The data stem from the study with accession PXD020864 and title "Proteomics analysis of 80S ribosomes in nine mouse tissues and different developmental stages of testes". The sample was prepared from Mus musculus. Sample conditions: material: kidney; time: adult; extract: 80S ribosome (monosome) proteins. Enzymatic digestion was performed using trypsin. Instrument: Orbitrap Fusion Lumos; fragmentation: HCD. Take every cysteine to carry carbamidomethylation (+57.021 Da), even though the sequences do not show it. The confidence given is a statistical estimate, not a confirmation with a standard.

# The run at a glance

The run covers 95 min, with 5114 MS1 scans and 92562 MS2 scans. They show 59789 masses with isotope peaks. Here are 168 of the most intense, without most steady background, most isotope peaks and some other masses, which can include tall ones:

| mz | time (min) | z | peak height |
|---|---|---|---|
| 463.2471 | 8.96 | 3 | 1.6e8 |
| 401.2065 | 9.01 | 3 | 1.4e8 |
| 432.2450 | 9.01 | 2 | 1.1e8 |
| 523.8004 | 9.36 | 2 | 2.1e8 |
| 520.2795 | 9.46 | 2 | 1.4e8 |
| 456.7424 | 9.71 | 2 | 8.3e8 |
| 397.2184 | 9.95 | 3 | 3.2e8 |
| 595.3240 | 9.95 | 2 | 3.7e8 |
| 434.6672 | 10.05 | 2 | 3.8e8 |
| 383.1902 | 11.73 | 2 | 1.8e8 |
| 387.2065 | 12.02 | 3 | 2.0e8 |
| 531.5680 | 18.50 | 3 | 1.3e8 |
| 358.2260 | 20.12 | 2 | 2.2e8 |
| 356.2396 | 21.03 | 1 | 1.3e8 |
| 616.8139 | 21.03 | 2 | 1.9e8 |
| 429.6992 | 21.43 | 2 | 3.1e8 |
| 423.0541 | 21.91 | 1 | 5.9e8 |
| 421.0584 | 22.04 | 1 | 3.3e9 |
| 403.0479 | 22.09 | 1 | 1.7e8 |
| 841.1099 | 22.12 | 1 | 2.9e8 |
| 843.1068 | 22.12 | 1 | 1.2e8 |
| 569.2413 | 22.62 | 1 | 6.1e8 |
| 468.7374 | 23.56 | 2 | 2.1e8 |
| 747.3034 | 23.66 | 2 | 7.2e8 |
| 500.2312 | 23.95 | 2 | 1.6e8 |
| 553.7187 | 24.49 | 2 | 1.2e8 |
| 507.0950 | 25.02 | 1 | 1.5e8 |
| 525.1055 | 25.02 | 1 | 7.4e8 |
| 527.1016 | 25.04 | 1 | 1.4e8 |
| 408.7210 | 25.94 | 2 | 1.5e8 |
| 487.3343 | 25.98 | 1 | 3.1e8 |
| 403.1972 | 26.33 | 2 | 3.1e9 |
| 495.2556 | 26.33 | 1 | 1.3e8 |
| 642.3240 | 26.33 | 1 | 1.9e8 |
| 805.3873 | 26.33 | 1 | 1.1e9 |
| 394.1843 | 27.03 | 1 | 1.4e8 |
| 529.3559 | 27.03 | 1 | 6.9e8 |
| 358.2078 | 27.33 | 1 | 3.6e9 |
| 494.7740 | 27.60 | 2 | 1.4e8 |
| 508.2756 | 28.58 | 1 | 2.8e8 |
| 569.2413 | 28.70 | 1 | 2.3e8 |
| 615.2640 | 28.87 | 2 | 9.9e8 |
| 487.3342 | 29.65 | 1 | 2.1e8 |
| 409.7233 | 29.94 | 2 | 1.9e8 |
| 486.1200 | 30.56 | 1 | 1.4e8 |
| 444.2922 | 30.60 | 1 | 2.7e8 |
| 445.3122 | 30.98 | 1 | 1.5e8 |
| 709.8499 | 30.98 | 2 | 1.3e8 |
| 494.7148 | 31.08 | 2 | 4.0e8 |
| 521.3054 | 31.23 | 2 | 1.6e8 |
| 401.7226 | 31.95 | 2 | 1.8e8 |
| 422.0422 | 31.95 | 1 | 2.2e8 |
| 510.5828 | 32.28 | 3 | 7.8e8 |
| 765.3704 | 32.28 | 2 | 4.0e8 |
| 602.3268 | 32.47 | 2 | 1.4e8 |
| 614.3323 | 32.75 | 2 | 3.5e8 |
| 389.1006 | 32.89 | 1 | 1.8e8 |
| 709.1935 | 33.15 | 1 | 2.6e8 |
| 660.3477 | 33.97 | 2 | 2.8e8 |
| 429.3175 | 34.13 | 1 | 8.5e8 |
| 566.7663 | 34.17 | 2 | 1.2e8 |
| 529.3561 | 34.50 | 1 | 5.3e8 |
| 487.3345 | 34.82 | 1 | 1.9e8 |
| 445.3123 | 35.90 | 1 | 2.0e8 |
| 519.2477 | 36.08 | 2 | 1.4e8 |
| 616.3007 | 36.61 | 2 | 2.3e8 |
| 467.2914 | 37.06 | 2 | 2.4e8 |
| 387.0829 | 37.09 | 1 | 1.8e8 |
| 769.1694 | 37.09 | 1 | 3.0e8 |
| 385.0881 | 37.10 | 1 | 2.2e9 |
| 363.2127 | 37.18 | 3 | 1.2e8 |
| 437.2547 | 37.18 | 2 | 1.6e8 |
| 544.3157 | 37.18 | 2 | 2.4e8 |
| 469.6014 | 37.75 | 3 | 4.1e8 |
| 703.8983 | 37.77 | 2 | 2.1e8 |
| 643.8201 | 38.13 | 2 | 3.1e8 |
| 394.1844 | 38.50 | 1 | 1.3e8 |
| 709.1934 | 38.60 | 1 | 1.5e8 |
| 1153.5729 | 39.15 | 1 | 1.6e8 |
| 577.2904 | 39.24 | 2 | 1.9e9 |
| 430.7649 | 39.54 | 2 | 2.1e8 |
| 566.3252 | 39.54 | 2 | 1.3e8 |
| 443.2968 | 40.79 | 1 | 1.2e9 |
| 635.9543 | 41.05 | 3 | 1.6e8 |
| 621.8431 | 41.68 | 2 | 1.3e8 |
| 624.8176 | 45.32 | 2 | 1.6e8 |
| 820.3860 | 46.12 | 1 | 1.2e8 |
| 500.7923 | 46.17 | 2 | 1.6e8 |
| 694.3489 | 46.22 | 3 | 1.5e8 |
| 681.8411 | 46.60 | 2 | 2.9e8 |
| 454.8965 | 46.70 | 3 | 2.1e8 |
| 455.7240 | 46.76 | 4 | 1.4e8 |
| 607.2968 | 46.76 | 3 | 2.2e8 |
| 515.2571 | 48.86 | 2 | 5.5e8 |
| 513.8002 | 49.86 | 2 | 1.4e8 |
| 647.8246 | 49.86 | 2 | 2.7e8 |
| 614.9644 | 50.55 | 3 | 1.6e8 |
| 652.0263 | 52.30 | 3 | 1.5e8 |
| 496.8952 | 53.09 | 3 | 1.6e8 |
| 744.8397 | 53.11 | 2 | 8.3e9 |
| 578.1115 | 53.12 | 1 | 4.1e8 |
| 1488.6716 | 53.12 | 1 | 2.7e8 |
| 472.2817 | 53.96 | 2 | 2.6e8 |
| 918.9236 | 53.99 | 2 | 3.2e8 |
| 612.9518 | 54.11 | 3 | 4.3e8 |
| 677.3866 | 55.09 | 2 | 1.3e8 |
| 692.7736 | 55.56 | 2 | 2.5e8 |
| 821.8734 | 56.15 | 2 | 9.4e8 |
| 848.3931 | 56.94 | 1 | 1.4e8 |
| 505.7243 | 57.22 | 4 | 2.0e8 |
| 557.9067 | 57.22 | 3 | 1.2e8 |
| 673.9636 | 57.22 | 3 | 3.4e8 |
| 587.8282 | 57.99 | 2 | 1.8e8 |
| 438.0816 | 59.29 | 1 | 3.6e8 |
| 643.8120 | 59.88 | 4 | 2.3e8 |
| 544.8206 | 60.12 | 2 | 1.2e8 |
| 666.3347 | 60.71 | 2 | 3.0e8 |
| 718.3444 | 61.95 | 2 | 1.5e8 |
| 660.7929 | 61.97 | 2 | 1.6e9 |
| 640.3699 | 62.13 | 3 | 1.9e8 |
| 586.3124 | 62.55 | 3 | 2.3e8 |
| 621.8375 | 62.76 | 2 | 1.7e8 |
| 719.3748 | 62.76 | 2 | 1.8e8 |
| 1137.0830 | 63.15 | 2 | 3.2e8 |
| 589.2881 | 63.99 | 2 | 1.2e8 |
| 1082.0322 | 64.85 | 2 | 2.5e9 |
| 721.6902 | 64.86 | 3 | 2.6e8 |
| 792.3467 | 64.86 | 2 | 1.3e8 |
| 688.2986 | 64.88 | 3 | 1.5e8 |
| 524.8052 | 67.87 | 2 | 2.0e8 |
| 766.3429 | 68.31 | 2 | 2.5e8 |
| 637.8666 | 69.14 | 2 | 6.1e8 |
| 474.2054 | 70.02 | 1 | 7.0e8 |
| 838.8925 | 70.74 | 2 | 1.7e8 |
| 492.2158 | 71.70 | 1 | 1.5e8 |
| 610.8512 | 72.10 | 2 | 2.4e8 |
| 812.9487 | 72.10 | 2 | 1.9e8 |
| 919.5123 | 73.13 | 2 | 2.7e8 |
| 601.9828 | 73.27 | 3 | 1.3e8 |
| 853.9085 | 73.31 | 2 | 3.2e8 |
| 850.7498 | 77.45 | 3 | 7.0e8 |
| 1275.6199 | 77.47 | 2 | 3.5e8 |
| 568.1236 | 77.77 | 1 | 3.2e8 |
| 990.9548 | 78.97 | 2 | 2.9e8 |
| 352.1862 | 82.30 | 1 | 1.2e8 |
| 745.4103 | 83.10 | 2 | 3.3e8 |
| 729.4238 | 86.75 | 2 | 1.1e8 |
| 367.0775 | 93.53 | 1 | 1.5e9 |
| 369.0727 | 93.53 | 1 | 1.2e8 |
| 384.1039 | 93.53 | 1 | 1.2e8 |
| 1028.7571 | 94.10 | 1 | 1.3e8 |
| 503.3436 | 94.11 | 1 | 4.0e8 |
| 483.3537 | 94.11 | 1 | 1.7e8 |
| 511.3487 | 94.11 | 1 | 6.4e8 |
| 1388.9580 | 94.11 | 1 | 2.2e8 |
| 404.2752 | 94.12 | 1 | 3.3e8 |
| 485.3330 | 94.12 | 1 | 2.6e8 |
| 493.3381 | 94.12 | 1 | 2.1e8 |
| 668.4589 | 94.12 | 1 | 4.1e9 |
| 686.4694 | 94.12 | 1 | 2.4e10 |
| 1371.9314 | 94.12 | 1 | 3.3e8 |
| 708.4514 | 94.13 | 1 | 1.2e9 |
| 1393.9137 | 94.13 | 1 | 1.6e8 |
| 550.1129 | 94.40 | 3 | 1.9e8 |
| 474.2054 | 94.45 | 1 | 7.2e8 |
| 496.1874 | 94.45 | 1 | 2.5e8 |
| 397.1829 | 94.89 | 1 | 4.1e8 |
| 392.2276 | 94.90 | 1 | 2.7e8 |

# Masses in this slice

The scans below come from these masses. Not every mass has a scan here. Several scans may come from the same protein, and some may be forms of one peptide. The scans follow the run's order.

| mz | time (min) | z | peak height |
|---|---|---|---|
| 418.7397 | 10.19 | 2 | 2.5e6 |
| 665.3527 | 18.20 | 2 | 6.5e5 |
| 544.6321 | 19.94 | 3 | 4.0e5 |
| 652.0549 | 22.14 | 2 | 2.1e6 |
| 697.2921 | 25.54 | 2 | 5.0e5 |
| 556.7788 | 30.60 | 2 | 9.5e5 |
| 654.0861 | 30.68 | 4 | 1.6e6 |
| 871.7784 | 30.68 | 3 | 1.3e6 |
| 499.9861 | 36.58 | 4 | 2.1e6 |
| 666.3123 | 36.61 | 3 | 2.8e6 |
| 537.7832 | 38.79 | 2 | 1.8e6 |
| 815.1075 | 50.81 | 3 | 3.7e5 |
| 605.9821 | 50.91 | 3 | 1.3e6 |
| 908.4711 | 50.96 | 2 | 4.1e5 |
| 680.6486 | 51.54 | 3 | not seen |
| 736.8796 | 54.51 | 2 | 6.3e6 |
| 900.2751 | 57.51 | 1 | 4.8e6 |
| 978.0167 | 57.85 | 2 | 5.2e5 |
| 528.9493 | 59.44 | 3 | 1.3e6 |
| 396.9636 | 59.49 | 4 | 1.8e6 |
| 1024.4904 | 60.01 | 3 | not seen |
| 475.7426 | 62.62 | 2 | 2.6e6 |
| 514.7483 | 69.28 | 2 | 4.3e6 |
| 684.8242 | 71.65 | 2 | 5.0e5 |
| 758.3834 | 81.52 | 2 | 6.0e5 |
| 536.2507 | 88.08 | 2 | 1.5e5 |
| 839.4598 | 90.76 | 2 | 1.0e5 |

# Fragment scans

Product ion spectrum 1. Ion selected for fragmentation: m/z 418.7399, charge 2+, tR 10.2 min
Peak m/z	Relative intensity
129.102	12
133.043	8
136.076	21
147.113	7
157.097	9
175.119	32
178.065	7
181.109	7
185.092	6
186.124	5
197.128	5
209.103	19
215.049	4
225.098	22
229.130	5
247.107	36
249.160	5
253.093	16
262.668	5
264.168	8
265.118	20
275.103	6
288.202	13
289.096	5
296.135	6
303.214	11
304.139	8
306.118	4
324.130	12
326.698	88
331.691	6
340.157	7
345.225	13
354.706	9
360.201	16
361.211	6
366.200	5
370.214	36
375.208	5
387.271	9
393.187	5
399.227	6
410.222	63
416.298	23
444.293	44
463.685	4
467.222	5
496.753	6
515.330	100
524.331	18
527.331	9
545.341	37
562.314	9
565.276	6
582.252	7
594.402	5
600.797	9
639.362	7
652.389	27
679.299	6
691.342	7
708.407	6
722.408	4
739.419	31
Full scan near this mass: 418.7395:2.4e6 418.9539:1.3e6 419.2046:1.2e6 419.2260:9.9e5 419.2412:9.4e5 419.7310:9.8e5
Peptide call: HSLGPGLR
How sure: 50%
Not ruled out: none found
Peak assignments: 175.119 = y1 | 225.098 = b2 | 288.202 = y2 | 345.225 = y3

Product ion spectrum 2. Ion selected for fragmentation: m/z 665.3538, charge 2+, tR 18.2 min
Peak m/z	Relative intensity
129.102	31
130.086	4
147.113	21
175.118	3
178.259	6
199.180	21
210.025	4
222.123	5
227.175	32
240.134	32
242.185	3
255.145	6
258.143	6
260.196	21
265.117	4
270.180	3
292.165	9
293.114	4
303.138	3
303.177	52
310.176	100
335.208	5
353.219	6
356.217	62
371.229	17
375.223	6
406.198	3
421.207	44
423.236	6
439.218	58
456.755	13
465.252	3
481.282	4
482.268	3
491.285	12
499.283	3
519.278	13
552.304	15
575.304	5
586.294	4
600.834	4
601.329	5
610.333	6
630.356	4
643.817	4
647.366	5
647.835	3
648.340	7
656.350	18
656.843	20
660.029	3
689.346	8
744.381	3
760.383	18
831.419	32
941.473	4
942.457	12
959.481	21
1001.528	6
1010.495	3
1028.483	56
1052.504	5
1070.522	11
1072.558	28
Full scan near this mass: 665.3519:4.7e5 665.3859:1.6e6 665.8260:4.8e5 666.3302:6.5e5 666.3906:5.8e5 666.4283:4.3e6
Peptide call: EKLQAANAEDIK
How sure: 99%
Not ruled out: none found
Peak assignments: 129.102 = y1-18 | 130.086 = y1-17 | 147.113 = y1 | 240.134 = b2-18 | 242.185 = y2-18 | 258.143 = b2 | 260.196 = y2 | 353.219 = b3-18 | 371.229 = b3 | 375.223 = y3 | 481.282 = b4-18 | 499.283 = b4 | 575.304 = y5 | 600.834 = y11^2 | 656.350 = prec-18^2 | 656.843 = prec-17^2 | 689.346 = y6 | 760.383 = y7 | 831.419 = y8 | 941.473 = y9-18 | 942.457 = y9-17 | 959.481 = y9 | 1052.504 = b10-18 | 1072.558 = y10

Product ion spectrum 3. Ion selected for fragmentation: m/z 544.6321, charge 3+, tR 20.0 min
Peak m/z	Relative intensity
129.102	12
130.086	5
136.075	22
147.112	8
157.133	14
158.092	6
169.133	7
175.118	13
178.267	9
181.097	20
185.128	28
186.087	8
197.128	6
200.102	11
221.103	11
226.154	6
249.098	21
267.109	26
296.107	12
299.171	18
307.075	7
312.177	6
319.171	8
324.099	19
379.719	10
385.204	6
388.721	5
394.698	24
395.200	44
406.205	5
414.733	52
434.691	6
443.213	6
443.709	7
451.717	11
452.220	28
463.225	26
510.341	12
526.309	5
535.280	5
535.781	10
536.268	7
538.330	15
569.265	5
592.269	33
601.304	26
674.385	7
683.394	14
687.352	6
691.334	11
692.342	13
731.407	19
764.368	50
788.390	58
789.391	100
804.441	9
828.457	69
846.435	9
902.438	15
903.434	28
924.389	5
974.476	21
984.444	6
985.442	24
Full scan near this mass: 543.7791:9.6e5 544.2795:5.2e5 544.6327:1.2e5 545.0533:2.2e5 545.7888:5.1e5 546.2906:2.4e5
Peptide call: EHPKVNVPGSQAQLK
How sure: 90%
Not ruled out: none found
Peak assignments: 129.102 = y1-18 | 130.086 = y1-17 | 147.112 = y1 | 249.098 = b2-18 | 267.109 = b2 | 414.733 = y8^2 | 569.265 = int. PGSQAQ | 674.385 = y6 | 683.394 = y13^2 | 687.352 = b6-18 | 731.407 = y7 | 804.441 = b7 | 828.457 = y8
Probable co-eluting peptide: IANPVEGSSGR (2+, m/z 543.78): 175.118 = y1 | 185.128 = b2 | 299.171 = b3 | 319.171 = y3 | 406.205 = y4 | 463.225 = y5 | 592.269 = y6 | 691.334 = y7 | 788.390 = y8 | 902.438 = y9

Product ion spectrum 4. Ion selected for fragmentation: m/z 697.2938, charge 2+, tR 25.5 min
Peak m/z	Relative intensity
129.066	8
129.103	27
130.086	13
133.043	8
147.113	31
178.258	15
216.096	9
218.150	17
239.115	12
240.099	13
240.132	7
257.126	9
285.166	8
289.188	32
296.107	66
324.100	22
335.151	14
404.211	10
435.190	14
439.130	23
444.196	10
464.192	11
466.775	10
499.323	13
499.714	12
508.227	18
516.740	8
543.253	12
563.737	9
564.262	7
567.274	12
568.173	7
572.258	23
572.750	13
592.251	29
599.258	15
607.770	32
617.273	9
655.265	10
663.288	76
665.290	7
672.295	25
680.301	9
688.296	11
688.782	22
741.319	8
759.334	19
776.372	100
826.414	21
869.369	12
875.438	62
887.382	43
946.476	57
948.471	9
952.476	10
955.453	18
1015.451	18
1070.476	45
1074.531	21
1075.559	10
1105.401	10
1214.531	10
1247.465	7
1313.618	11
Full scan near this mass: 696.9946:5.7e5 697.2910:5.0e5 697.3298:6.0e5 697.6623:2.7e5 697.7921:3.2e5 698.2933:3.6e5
Peptide call: CYDEKMYDAAK
How sure: 99%
Not ruled out: none found
Peak assignments: 129.103 = y1-18 | 130.086 = y1-17 | 133.043 = a1 | 147.113 = y1 | 218.150 = y2 | 289.188 = y3 | 296.107 = a2 | 324.100 = b2 | 404.211 = y4 | 439.130 = b3 | 567.274 = y5 | 568.173 = b4 | 617.273 = y10^2 | 680.301 = y6-18 | 688.296 = prec-18^2 | 688.782 = prec-17^2 | 826.414 = y7 | 955.453 = y8 | 1070.476 = y9 | 1105.401 = b8 | 1247.465 = b10

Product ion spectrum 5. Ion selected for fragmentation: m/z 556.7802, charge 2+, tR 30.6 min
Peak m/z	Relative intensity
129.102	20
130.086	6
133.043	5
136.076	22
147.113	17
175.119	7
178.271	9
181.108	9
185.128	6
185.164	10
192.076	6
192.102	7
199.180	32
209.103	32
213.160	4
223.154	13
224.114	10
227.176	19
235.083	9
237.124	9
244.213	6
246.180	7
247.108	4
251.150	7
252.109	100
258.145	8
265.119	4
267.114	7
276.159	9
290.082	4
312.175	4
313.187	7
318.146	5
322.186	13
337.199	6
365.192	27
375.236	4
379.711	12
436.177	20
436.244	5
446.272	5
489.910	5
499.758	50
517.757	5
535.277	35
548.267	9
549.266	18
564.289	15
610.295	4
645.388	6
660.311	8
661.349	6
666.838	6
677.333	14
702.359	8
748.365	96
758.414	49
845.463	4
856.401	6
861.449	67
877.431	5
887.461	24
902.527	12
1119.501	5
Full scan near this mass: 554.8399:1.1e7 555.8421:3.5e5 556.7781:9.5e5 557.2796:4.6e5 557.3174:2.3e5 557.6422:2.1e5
Peptide call: (+43.01)-AHIAQLCEK
How sure: 90%
Not ruled out: none found
Peak assignments: 129.102 = y1-18 | 130.086 = y1-17 | 133.043 = Imm-C(cam) | 147.113 = y1 | 185.128 = int. IA | 223.154 = int. HI-28 | 224.114 = a2 | 251.150 = int. HI | 252.109 = b2 | 258.145 = y2-18 | 290.082 = int. CE | 313.187 = int. IAQ | 322.186 = int. HIA | 337.199 = a3 | 365.192 = b3 | 499.758 = y8^2 | 548.267 = prec-17^2 | 549.266 = y4 | 564.289 = b5 | 677.333 = y5 | 748.365 = y6 | 861.449 = y7

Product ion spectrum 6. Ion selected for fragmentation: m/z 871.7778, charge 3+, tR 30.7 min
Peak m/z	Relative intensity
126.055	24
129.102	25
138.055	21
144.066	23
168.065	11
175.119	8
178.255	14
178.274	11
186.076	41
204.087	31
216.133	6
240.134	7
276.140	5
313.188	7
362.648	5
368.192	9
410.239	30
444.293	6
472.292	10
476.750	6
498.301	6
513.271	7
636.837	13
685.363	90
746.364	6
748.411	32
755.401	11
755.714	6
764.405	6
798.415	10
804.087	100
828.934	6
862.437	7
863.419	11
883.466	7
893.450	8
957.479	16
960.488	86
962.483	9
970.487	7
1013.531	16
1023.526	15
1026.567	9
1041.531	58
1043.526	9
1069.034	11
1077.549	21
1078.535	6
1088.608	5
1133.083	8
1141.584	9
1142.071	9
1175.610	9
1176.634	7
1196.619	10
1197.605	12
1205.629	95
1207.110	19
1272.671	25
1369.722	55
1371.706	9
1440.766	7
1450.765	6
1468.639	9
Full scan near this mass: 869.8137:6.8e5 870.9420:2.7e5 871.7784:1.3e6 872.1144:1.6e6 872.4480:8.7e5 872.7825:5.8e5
Peptide call: KQQLQEQSAPPSKPDGQLQFR and O-linked sugar of composition HexNAc1 (+203.079 Da), position not fixed by the fragments
How sure: 90%
Not ruled out: none found
Peak assignments: 138.055 = HexNAc fragment oxonium | 144.066 = HexNAc fragment oxonium | 168.065 = HexNAc-2H2O oxonium | 175.119 = y1 | 186.076 = HexNAc-H2O oxonium | 204.087 = HexNAc oxonium | 216.133 = int. SK | 240.134 = b2-17 | 313.188 = int. PSK | 368.192 = b3-17 | 410.239 = int. PPSK | 476.750 = b8-18^2 | 498.301 = b4 | 636.837 = y11^2 | 685.363 = y12^2 | 748.411 = y6 | 755.401 = b6 | 764.405 = y14^2 | 804.087 = Y0^3 | 883.466 = b7 | 960.488 = y8 | 970.487 = b8 | 1013.531 = y18^2 | 1023.526 = b9-18 | 1041.531 = b9 | 1069.034 = y19-17^2 | 1077.549 = y19^2 | 1133.083 = y20-17^2 | 1141.584 = y20^2 | 1175.610 = y10 | 1205.629 = Y0^2 | 1272.671 = y11 | 1369.722 = y12 | 1440.766 = y13 | 1450.765 = b13

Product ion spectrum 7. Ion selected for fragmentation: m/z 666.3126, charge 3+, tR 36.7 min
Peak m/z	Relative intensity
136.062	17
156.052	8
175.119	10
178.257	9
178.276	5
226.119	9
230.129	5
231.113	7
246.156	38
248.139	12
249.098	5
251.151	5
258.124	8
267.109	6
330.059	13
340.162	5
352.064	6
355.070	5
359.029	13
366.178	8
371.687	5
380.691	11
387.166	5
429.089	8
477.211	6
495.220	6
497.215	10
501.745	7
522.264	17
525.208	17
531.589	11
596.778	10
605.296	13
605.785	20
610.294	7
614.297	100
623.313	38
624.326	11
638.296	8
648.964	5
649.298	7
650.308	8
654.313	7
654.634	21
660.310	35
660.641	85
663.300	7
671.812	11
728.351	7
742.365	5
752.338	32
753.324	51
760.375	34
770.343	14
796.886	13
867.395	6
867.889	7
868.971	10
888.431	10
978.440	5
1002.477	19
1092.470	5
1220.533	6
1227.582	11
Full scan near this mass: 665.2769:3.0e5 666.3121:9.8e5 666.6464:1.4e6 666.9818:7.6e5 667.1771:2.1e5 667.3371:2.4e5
Peptide call: QFEHLDPQNQHTFEAR
How sure: 99%
Not ruled out: none found
Peak assignments: 175.119 = y1 | 226.119 = int. PQ | 246.156 = y2 | 248.139 = a2 | 249.098 = int. EH-18 | 251.151 = int. HL | 258.124 = b2-18 | 267.109 = int. EH | 340.162 = int. PQN | 366.178 = int. HLD | 371.687 = y6-18^2 | 380.691 = y6^2 | 387.166 = b3-18 | 495.220 = int. EHLD | 501.745 = y8^2 | 522.264 = y4 | 525.208 = b4-17 | 531.589 = y13^3 | 605.296 = y5-18 | 605.785 = y10-17^2 | 614.297 = y10^2 | 623.313 = y5 | 638.296 = b5-17 | 660.310 = prec-18^3 | 660.641 = prec-17^3 | 663.300 = y11-17^2 | 671.812 = y11^2 | 728.351 = y12^2 | 742.365 = y6-18 | 752.338 = b6-18 | 753.324 = b6-17 | 760.375 = y6 | 770.343 = b6 | 796.886 = y13^2 | 867.395 = b7 | 867.889 = b14-17^2 | 888.431 = y7 | 978.440 = b8-17 | 1002.477 = y8 | 1092.470 = b9-17 | 1220.533 = b10-17 | 1227.582 = y10

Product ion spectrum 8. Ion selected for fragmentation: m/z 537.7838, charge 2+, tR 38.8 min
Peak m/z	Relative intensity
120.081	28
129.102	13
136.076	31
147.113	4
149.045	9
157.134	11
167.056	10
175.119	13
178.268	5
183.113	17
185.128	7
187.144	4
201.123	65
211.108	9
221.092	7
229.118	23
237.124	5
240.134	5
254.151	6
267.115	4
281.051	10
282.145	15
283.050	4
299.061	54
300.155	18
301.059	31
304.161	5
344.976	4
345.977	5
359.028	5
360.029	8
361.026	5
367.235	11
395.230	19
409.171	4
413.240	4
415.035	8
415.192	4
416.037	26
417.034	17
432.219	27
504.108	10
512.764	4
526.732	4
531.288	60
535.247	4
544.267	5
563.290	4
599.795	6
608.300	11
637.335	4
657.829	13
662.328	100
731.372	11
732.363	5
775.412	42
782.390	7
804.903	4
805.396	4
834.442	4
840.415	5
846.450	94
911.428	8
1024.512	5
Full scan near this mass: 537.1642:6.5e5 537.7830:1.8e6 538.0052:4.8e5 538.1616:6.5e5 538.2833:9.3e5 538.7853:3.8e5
Peptide call: EVALMVQER
How sure: 99%
Not ruled out: none found
Peak assignments: 157.134 = int. AL-28 | 175.119 = y1 | 185.128 = int. AL | 201.123 = a2 | 211.108 = b2-18 | 229.118 = b2 | 282.145 = b3-18 | 300.155 = b3 | 304.161 = y2 | 395.230 = b4-18 | 413.240 = b4 | 415.192 = y3-17 | 432.219 = y3 | 531.288 = y4 | 662.328 = y5 | 775.412 = y6 | 846.450 = y7

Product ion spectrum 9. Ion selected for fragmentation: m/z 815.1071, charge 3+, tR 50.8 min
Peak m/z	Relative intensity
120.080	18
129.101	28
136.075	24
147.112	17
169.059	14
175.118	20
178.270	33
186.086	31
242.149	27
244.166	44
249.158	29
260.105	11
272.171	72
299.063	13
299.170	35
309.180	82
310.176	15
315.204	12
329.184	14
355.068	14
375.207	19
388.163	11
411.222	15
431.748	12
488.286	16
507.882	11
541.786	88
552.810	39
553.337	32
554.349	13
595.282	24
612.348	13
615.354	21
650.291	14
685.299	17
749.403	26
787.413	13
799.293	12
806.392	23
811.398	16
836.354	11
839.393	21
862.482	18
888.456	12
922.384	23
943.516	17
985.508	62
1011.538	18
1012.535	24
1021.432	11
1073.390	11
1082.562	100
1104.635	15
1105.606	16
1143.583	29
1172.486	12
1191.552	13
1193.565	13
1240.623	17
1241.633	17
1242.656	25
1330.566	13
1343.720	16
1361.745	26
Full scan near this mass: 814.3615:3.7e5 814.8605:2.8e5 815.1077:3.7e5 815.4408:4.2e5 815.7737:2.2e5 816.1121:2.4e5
Peptide call: GQAGGKLHIIEVGTPPTGNQPFPK
How sure: 99%
Not ruled out: none found
Peak assignments: 120.080 = Imm-F | 129.101 = y1-18 | 147.112 = y1 | 169.059 = b2-17 | 186.086 = b2 | 244.166 = y2 | 375.207 = b8^2 | 431.748 = b9^2 | 488.286 = y4 | 541.786 = y10^2 | 552.810 = b11^2 | 595.282 = int. PPTGNQ | 612.348 = b7 | 749.403 = b8 | 787.413 = y7 | 862.482 = b9 | 888.456 = y8 | 985.508 = y9 | 1082.562 = y10 | 1104.635 = b11 | 1240.623 = y12 | 1241.633 = y12 isotope | 1343.720 = b14-18 | 1361.745 = b14

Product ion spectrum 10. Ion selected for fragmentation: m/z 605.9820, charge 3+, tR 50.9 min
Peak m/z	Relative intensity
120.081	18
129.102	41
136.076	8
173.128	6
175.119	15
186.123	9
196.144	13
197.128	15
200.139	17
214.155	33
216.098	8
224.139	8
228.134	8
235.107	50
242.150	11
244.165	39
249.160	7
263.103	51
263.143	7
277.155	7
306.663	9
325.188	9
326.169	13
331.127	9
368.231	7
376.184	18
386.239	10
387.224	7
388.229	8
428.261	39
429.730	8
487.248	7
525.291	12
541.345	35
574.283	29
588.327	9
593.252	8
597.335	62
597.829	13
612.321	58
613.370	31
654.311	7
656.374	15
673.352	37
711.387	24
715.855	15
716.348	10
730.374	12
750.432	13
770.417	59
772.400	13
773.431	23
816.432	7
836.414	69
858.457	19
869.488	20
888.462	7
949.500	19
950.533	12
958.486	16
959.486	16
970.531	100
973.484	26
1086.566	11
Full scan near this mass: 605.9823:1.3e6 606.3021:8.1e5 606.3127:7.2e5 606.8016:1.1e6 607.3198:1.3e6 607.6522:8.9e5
Peptide call: SGKLSQELDFVSHNVR
How sure: 99%
Not ruled out: none found
Peak assignments: 120.081 = Imm-F | 175.119 = y1 | 228.134 = b5-18^2 | 306.663 = y5^2 | 368.231 = b4-18 | 386.239 = b4 | 388.229 = y3 | 429.730 = y7^2 | 487.248 = y8^2 | 525.291 = y4 | 612.321 = y5 | 711.387 = y6 | 715.855 = y12^2 | 730.374 = b7 | 772.400 = y13^2 | 858.457 = y7 | 958.486 = b9 | 959.486 = b9 isotope | 973.484 = y8 | 1086.566 = y9
Probable co-eluting peptide: DFIYVSQDPK (2+, m/z 606.30): 244.165 = y2 | 263.103 = b2 | 376.184 = b3 | 574.283 = y5 | 673.352 = y6 | 836.414 = y7 | 949.500 = y8

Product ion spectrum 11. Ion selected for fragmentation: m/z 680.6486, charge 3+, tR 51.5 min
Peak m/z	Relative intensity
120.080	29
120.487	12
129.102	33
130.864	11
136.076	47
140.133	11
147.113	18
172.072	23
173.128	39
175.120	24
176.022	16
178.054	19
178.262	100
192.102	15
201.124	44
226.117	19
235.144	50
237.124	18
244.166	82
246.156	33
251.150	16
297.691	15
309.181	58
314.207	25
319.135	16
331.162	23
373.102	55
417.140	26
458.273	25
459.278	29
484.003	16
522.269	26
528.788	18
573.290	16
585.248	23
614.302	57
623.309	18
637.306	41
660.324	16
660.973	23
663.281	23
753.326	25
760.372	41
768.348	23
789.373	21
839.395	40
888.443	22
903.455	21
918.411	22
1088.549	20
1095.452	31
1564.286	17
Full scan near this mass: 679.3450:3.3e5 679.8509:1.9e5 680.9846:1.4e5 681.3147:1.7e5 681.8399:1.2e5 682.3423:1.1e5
Compared with scan 7, the neutral mass is about 43.01 Da heavier. Recurring here: scan 7's y1, y2, y4, y5, y6, y7 and y10^2.
Peptide call: (+43.01)-QFEHLDPQNQHTFEAR
How sure: 85%
Not ruled out: none found
Peak assignments: 120.080 = Imm-F | 172.072 = b1 | 175.120 = y1 | 246.156 = y2 | 319.135 = b2 | 522.269 = y4 | 585.248 = b4 | 614.302 = y10^2 | 623.309 = y5 | 760.372 = y6 | 888.443 = y7

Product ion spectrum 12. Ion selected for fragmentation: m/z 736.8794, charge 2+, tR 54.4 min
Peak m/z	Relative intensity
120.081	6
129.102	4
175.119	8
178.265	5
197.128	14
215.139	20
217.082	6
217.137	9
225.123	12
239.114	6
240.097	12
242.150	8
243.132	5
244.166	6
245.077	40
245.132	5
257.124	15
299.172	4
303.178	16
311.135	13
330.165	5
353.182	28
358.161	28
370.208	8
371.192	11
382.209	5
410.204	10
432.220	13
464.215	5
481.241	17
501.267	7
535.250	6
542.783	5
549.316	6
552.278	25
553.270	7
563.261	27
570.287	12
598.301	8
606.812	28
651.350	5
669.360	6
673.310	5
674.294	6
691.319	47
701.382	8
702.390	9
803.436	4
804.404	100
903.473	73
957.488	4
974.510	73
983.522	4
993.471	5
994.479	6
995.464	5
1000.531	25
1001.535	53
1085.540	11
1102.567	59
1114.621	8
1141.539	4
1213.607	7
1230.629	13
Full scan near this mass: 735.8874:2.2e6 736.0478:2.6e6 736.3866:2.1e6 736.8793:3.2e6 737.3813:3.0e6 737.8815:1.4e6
Peptide call: ELQQAVLQMEQR
How sure: 99%
Not ruled out: none found
Peak assignments: 175.119 = y1 | 215.139 = a2 | 225.123 = b2-18 | 242.150 = int. LQ | 243.132 = b2 | 257.124 = int. QQ | 299.172 = int. QAV | 303.178 = y2 | 353.182 = b3-18 | 370.208 = int. LQQ | 371.192 = b3 | 432.220 = y3 | 481.241 = b4-18 | 542.783 = y9-18^2 | 552.278 = b5-18 | 563.261 = y4 | 570.287 = b5 | 606.812 = y10-18^2 | 651.350 = b6-18 | 669.360 = b6 | 673.310 = y5-18 | 674.294 = y5-17 | 691.319 = y5 | 804.404 = y6 | 903.473 = y7 | 957.488 = y8-17 | 974.510 = y8 | 1085.540 = y9-17 | 1102.567 = y9 | 1213.607 = y10-17 | 1230.629 = y10

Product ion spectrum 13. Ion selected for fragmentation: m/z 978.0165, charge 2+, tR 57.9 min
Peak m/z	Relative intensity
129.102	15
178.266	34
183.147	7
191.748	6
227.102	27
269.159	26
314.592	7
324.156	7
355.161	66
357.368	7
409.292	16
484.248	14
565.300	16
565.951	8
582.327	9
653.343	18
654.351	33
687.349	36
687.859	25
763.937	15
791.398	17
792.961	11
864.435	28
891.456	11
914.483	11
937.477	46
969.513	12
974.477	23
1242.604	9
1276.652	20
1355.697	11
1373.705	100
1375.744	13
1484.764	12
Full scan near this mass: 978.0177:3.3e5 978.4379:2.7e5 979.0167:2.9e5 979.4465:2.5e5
Peptide call: KVPEQPPELPQLDSQHL
How sure: 90%
Not ruled out: none found
Peak assignments: 227.102 = int. PE | 269.159 = y2 | 324.156 = int. PPE | 355.161 = int. PEQ | 484.248 = y4 | 565.300 = b5-17 | 582.327 = b5 | 687.349 = y12^2 | 864.435 = y15^2 | 937.477 = y8 | 969.513 = prec-17^2 | 1276.652 = y11 | 1355.697 = y12-18 | 1373.705 = y12 | 1484.764 = y13-17

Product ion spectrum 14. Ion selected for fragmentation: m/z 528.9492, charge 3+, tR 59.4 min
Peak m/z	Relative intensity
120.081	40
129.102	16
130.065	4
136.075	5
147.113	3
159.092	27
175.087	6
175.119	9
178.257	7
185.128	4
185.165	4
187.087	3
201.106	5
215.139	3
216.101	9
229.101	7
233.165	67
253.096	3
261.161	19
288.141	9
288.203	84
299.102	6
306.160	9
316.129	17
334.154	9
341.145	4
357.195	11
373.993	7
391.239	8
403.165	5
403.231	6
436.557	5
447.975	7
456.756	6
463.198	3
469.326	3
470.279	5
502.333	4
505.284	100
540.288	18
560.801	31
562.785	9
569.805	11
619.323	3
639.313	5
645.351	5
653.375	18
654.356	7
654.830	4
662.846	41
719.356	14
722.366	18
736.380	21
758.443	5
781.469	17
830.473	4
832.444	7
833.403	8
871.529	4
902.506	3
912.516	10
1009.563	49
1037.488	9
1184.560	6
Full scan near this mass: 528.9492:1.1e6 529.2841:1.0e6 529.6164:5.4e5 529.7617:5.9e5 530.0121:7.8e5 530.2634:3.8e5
Peptide call: LFWEPMKIHDIR
How sure: 99%
Not ruled out: none found
Peak assignments: 120.081 = Imm-F | 159.092 = Imm-W | 175.119 = y1 | 201.106 = int. PM-28 | 229.101 = int. PM | 233.165 = a2 | 253.096 = int. HD | 261.161 = b2 | 288.203 = y2 | 306.160 = int. FW-28 | 316.129 = int. WE | 334.154 = int. FW | 357.195 = int. PMK | 391.239 = y6^2 | 403.231 = y3 | 456.756 = y7^2 | 463.198 = int. FWE | 470.279 = int. PMKI | 505.284 = y8^2 | 540.288 = y4 | 560.801 = y9-18^2 | 569.805 = y9^2 | 653.375 = y5 | 662.846 = y10^2 | 722.366 = int. PMKIHD | 736.380 = y11^2 | 781.469 = y6 | 912.516 = y7 | 1009.563 = y8

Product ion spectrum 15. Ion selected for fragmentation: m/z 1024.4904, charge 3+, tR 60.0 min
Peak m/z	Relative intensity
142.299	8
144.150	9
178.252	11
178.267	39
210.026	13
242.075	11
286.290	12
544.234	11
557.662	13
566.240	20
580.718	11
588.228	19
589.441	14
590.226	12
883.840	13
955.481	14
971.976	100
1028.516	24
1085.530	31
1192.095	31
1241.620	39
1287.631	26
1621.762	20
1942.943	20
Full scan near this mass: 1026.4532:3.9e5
Peptide call: GSDCGIVNVNIPTSGAEIGGAFGGEKHTGGGR
How sure: 60%
Not ruled out: none found
Peak assignments: 242.075 = b3-18 | 590.226 = b6 | 955.481 = y10 | 971.976 = y21^2 | 1028.516 = y22^2 | 1085.530 = y23^2 | 1192.095 = y25^2 | 1241.620 = y26^2 | 1287.631 = y14 | 1942.943 = y21

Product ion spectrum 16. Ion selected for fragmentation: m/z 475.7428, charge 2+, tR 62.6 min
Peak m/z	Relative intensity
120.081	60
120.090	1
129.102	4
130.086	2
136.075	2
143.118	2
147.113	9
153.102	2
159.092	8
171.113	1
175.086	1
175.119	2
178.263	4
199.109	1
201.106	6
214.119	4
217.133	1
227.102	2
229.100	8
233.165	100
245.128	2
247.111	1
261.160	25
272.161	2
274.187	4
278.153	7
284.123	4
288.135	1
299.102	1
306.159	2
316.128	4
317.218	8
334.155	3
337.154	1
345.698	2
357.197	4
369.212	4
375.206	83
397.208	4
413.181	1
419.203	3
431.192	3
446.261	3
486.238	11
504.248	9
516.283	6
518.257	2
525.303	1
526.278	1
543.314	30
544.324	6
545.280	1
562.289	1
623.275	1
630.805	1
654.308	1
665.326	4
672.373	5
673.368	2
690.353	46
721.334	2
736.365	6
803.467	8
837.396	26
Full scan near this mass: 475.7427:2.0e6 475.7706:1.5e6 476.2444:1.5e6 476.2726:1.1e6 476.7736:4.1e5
Relative to scan 14, this peptide measures about 634.35 Da lighter. Shared peaks include scan 14's b2. Shifted by that mass, divided by the ion's charge: scan 14's y6 to 147.113 (y1 here), y7 to 278.153 (y2 here), y8 to 375.206 (y3 here), y11^2 to 419.203 (y6^2 here).
Peptide call: LFWEPMK
How sure: 99%
Not ruled out: none found
Peak assignments: 120.081 = Imm-F | 129.102 = y1-18 | 130.086 = y1-17 | 147.113 = y1 | 159.092 = Imm-W | 199.109 = int. EP-28 | 201.106 = int. PM-28 | 227.102 = int. EP | 229.100 = int. PM | 233.165 = a2 | 261.160 = b2 | 278.153 = y2 | 288.135 = int. WE-28 | 306.159 = int. FW-28 | 316.128 = int. WE | 334.155 = int. FW | 337.154 = y5-17^2 | 357.197 = y3-18 | 375.206 = y3 | 413.181 = int. WEP | 419.203 = y6^2 | 486.238 = y4-18 | 504.248 = y4 | 837.396 = y6
Probable co-eluting peptide: FLFPEGIK (2+, m/z 475.77): 317.218 = y3 | 446.261 = y4 | 543.314 = y5 | 803.467 = y7

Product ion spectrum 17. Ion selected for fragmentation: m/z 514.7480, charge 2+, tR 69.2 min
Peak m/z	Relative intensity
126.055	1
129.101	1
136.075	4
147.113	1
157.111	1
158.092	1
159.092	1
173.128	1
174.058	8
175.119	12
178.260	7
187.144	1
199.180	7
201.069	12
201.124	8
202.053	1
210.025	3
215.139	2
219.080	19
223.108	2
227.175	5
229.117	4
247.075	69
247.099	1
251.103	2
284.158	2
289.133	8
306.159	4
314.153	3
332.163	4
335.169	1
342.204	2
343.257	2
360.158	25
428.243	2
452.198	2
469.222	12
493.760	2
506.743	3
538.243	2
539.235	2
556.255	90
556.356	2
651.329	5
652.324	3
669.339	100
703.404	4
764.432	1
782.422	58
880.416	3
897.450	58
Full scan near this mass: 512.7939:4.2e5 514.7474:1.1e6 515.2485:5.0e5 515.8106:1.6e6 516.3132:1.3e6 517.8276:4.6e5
Peptide call: MDILSYMR
How sure: 99%
Not ruled out: none found
Peak assignments: 136.075 = Imm-Y | 158.092 = y1-17 | 173.128 = int. LS-28 | 175.119 = y1 | 199.180 = int. IL-28 | 201.124 = int. LS | 219.080 = a2 | 223.108 = int. SY-28 | 227.175 = int. IL | 229.117 = int. DI | 247.075 = b2 | 251.103 = int. SY | 289.133 = y2-17 | 306.159 = y2 | 332.163 = a3 | 335.169 = y5^2 | 342.204 = int. DIL | 360.158 = b3 | 452.198 = y3-17 | 469.222 = y3 | 538.243 = y4-18 | 556.255 = y4 | 651.329 = y5-18 | 669.339 = y5 | 782.422 = y6 | 880.416 = y7-17 | 897.450 = y7

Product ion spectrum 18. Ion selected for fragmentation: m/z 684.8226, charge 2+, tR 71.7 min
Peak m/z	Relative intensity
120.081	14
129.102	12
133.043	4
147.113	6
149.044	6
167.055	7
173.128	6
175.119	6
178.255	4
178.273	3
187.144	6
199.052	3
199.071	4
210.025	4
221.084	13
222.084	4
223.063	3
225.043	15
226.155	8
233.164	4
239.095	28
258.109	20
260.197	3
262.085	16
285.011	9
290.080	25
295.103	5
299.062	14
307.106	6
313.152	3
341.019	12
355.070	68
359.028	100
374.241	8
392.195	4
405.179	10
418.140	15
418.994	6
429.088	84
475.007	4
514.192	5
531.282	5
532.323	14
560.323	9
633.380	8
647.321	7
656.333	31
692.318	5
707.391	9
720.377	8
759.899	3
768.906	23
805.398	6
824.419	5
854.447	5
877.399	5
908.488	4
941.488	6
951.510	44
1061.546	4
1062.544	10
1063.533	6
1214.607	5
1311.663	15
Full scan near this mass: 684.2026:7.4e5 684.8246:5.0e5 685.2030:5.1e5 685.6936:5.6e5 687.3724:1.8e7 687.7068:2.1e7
Peptide call: CEQPFFWNIK
How sure: 99%
Not ruled out: none found
Peak assignments: 120.081 = Imm-F | 129.102 = y1-18 | 133.043 = a1 | 147.113 = y1 | 260.197 = y2 | 262.085 = a2 | 290.080 = b2 | 374.241 = y3 | 392.195 = int. PFF | 418.140 = b3 | 560.323 = y4 | 692.318 = int. PFFWN | 707.391 = y5 | 854.447 = y6 | 951.510 = y7 | 1062.544 = y8-17

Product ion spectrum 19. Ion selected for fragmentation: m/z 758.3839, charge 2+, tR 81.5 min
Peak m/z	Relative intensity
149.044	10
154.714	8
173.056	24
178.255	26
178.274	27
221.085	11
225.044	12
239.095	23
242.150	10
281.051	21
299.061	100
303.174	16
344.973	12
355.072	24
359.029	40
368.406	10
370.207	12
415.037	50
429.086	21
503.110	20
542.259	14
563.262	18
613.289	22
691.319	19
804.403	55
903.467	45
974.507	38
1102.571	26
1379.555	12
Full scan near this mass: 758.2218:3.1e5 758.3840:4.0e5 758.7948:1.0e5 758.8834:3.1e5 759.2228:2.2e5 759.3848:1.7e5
Compared with scan 12, this peptide measures about 43.01 Da heavier. Shared peaks include scan 12's y2, y4, y5, y6, y7, y8 and y9. Shifted by that mass: that scan's b5 to 613.289.
Peptide call: (+43.01)-ELQQAVLQMEQR
How sure: 90%
Not ruled out: none found
Peak assignments: 173.056 = b1 | 303.174 = y2 | 370.207 = int. LQQ | 542.259 = b4 | 563.262 = y4 | 613.289 = b5 | 691.319 = y5 | 804.403 = y6 | 903.467 = y7 | 974.507 = y8 | 1102.571 = y9

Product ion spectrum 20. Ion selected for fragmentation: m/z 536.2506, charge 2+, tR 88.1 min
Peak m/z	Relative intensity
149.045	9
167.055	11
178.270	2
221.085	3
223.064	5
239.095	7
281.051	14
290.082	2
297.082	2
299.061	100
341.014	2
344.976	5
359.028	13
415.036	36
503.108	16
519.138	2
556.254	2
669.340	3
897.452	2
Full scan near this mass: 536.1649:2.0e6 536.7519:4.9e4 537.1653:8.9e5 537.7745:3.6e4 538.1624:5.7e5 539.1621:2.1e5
Peptide call: (+43.01)-MDILSYMR
How sure: 40%
Not ruled out: none found
Peak assignments: 290.082 = b2 | 556.254 = y4 | 669.340 = y5 | 897.452 = y7

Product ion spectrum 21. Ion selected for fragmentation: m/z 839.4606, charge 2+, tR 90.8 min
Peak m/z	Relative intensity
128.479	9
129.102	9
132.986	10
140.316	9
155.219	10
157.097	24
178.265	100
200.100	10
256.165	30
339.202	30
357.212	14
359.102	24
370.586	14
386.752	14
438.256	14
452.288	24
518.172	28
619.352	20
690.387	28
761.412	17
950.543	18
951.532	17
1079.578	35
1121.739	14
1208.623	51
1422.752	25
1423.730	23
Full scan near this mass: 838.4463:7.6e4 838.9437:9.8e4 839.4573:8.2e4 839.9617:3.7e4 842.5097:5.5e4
Peptide call: (+43.01)-LVTLEEFLASTQRK
How sure: 85%
Not ruled out: none found
Peak assignments: 129.102 = a1 | 157.097 = b1 | 256.165 = b2 | 339.202 = b3-18 | 357.212 = b3 | 452.288 = b4-18 | 619.352 = y5 | 690.387 = y6 | 761.412 = y13^2 | 950.543 = y8 | 1079.578 = y9 | 1208.623 = y10 | 1422.752 = y12

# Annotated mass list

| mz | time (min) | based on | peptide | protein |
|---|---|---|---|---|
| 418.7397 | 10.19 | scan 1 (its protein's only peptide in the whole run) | HSLGPGLR (uncertain) | Kdm2b, if the peptide is right (rests on one peptide) |
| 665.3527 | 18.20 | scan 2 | EKLQAANAEDIK | Nucb1 |
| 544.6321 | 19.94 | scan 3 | EHPKVNVPGSQAQLK | Nucb1 |
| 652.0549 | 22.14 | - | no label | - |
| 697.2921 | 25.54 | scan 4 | CYDEKMYDAAK | Cltc |
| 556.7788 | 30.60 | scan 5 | (+43.01)-AHIAQLCEK | Cltc |
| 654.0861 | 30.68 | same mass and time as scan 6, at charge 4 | KQQLQEQSAPPSKPDGQLQFR, carrying O-linked sugar of composition HexNAc1 (+203.079 Da) at an undetermined site | Nucb1 |
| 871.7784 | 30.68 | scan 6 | KQQLQEQSAPPSKPDGQLQFR + O-linked sugar of composition HexNAc1 (+203.079 Da) (site open) | Nucb1 |
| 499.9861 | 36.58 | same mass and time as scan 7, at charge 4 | QFEHLDPQNQHTFEAR | Nucb1 |
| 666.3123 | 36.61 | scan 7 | QFEHLDPQNQHTFEAR | Nucb1 |
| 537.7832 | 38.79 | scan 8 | EVALMVQER | Aldh7a1 |
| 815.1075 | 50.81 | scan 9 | GQAGGKLHIIEVGTPPTGNQPFPK | Cltc |
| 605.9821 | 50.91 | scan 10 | SGKLSQELDFVSHNVR | Nucb1 |
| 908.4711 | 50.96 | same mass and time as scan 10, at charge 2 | SGKLSQELDFVSHNVR | Nucb1 |
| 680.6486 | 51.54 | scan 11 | (+43.01)-QFEHLDPQNQHTFEAR | Nucb1 |
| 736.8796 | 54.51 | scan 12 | ELQQAVLQMEQR | Nucb1 |
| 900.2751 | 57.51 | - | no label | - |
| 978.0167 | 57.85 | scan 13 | KVPEQPPELPQLDSQHL | Nucb1 |
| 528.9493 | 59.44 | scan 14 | LFWEPMKIHDIR | Gpx3 |
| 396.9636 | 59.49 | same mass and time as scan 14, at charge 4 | LFWEPMKIHDIR | Gpx3 |
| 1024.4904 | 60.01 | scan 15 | GSDCGIVNVNIPTSGAEIGGAFGGEKHTGGGR (uncertain) | Aldh7a1, if the peptide is right |
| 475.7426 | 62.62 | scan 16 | LFWEPMK | Gpx3 |
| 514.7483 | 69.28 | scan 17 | MDILSYMR | Gpx3 |
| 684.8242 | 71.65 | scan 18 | CEQPFFWNIK | Wdfy1 |
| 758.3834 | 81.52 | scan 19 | (+43.01)-ELQQAVLQMEQR | Nucb1 |
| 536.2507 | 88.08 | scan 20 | (+43.01)-MDILSYMR (only a guess) | Gpx3, if the peptide is right |
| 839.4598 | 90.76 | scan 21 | (+43.01)-LVTLEEFLASTQRK | Nucb1 |

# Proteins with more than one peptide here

- Scans 2, 3, 6, 7, 10, 11, 12, 13, 19 and 21: 8 peptides of Nucleobindin-1 (Nucb1, Q02819). These scans cover residues 69-96, 136-151, 214-228, 310-323, 387-419 and 443-459 of its 459 residues.
- Scans 4, 5 and 9: 3 peptides of Clathrin heavy chain 1 (Cltc, Q68FD5). These scans cover residues 222-245, 611-619 and 1205-1215 of its 1675 residues.
- Scans 14, 16 and 17: 3 peptides of Glutathione peroxidase 3 (Gpx3, P46412). These scans cover residues 169-180 and 209-216 of its 226 residues. Scan 20 may belong here too.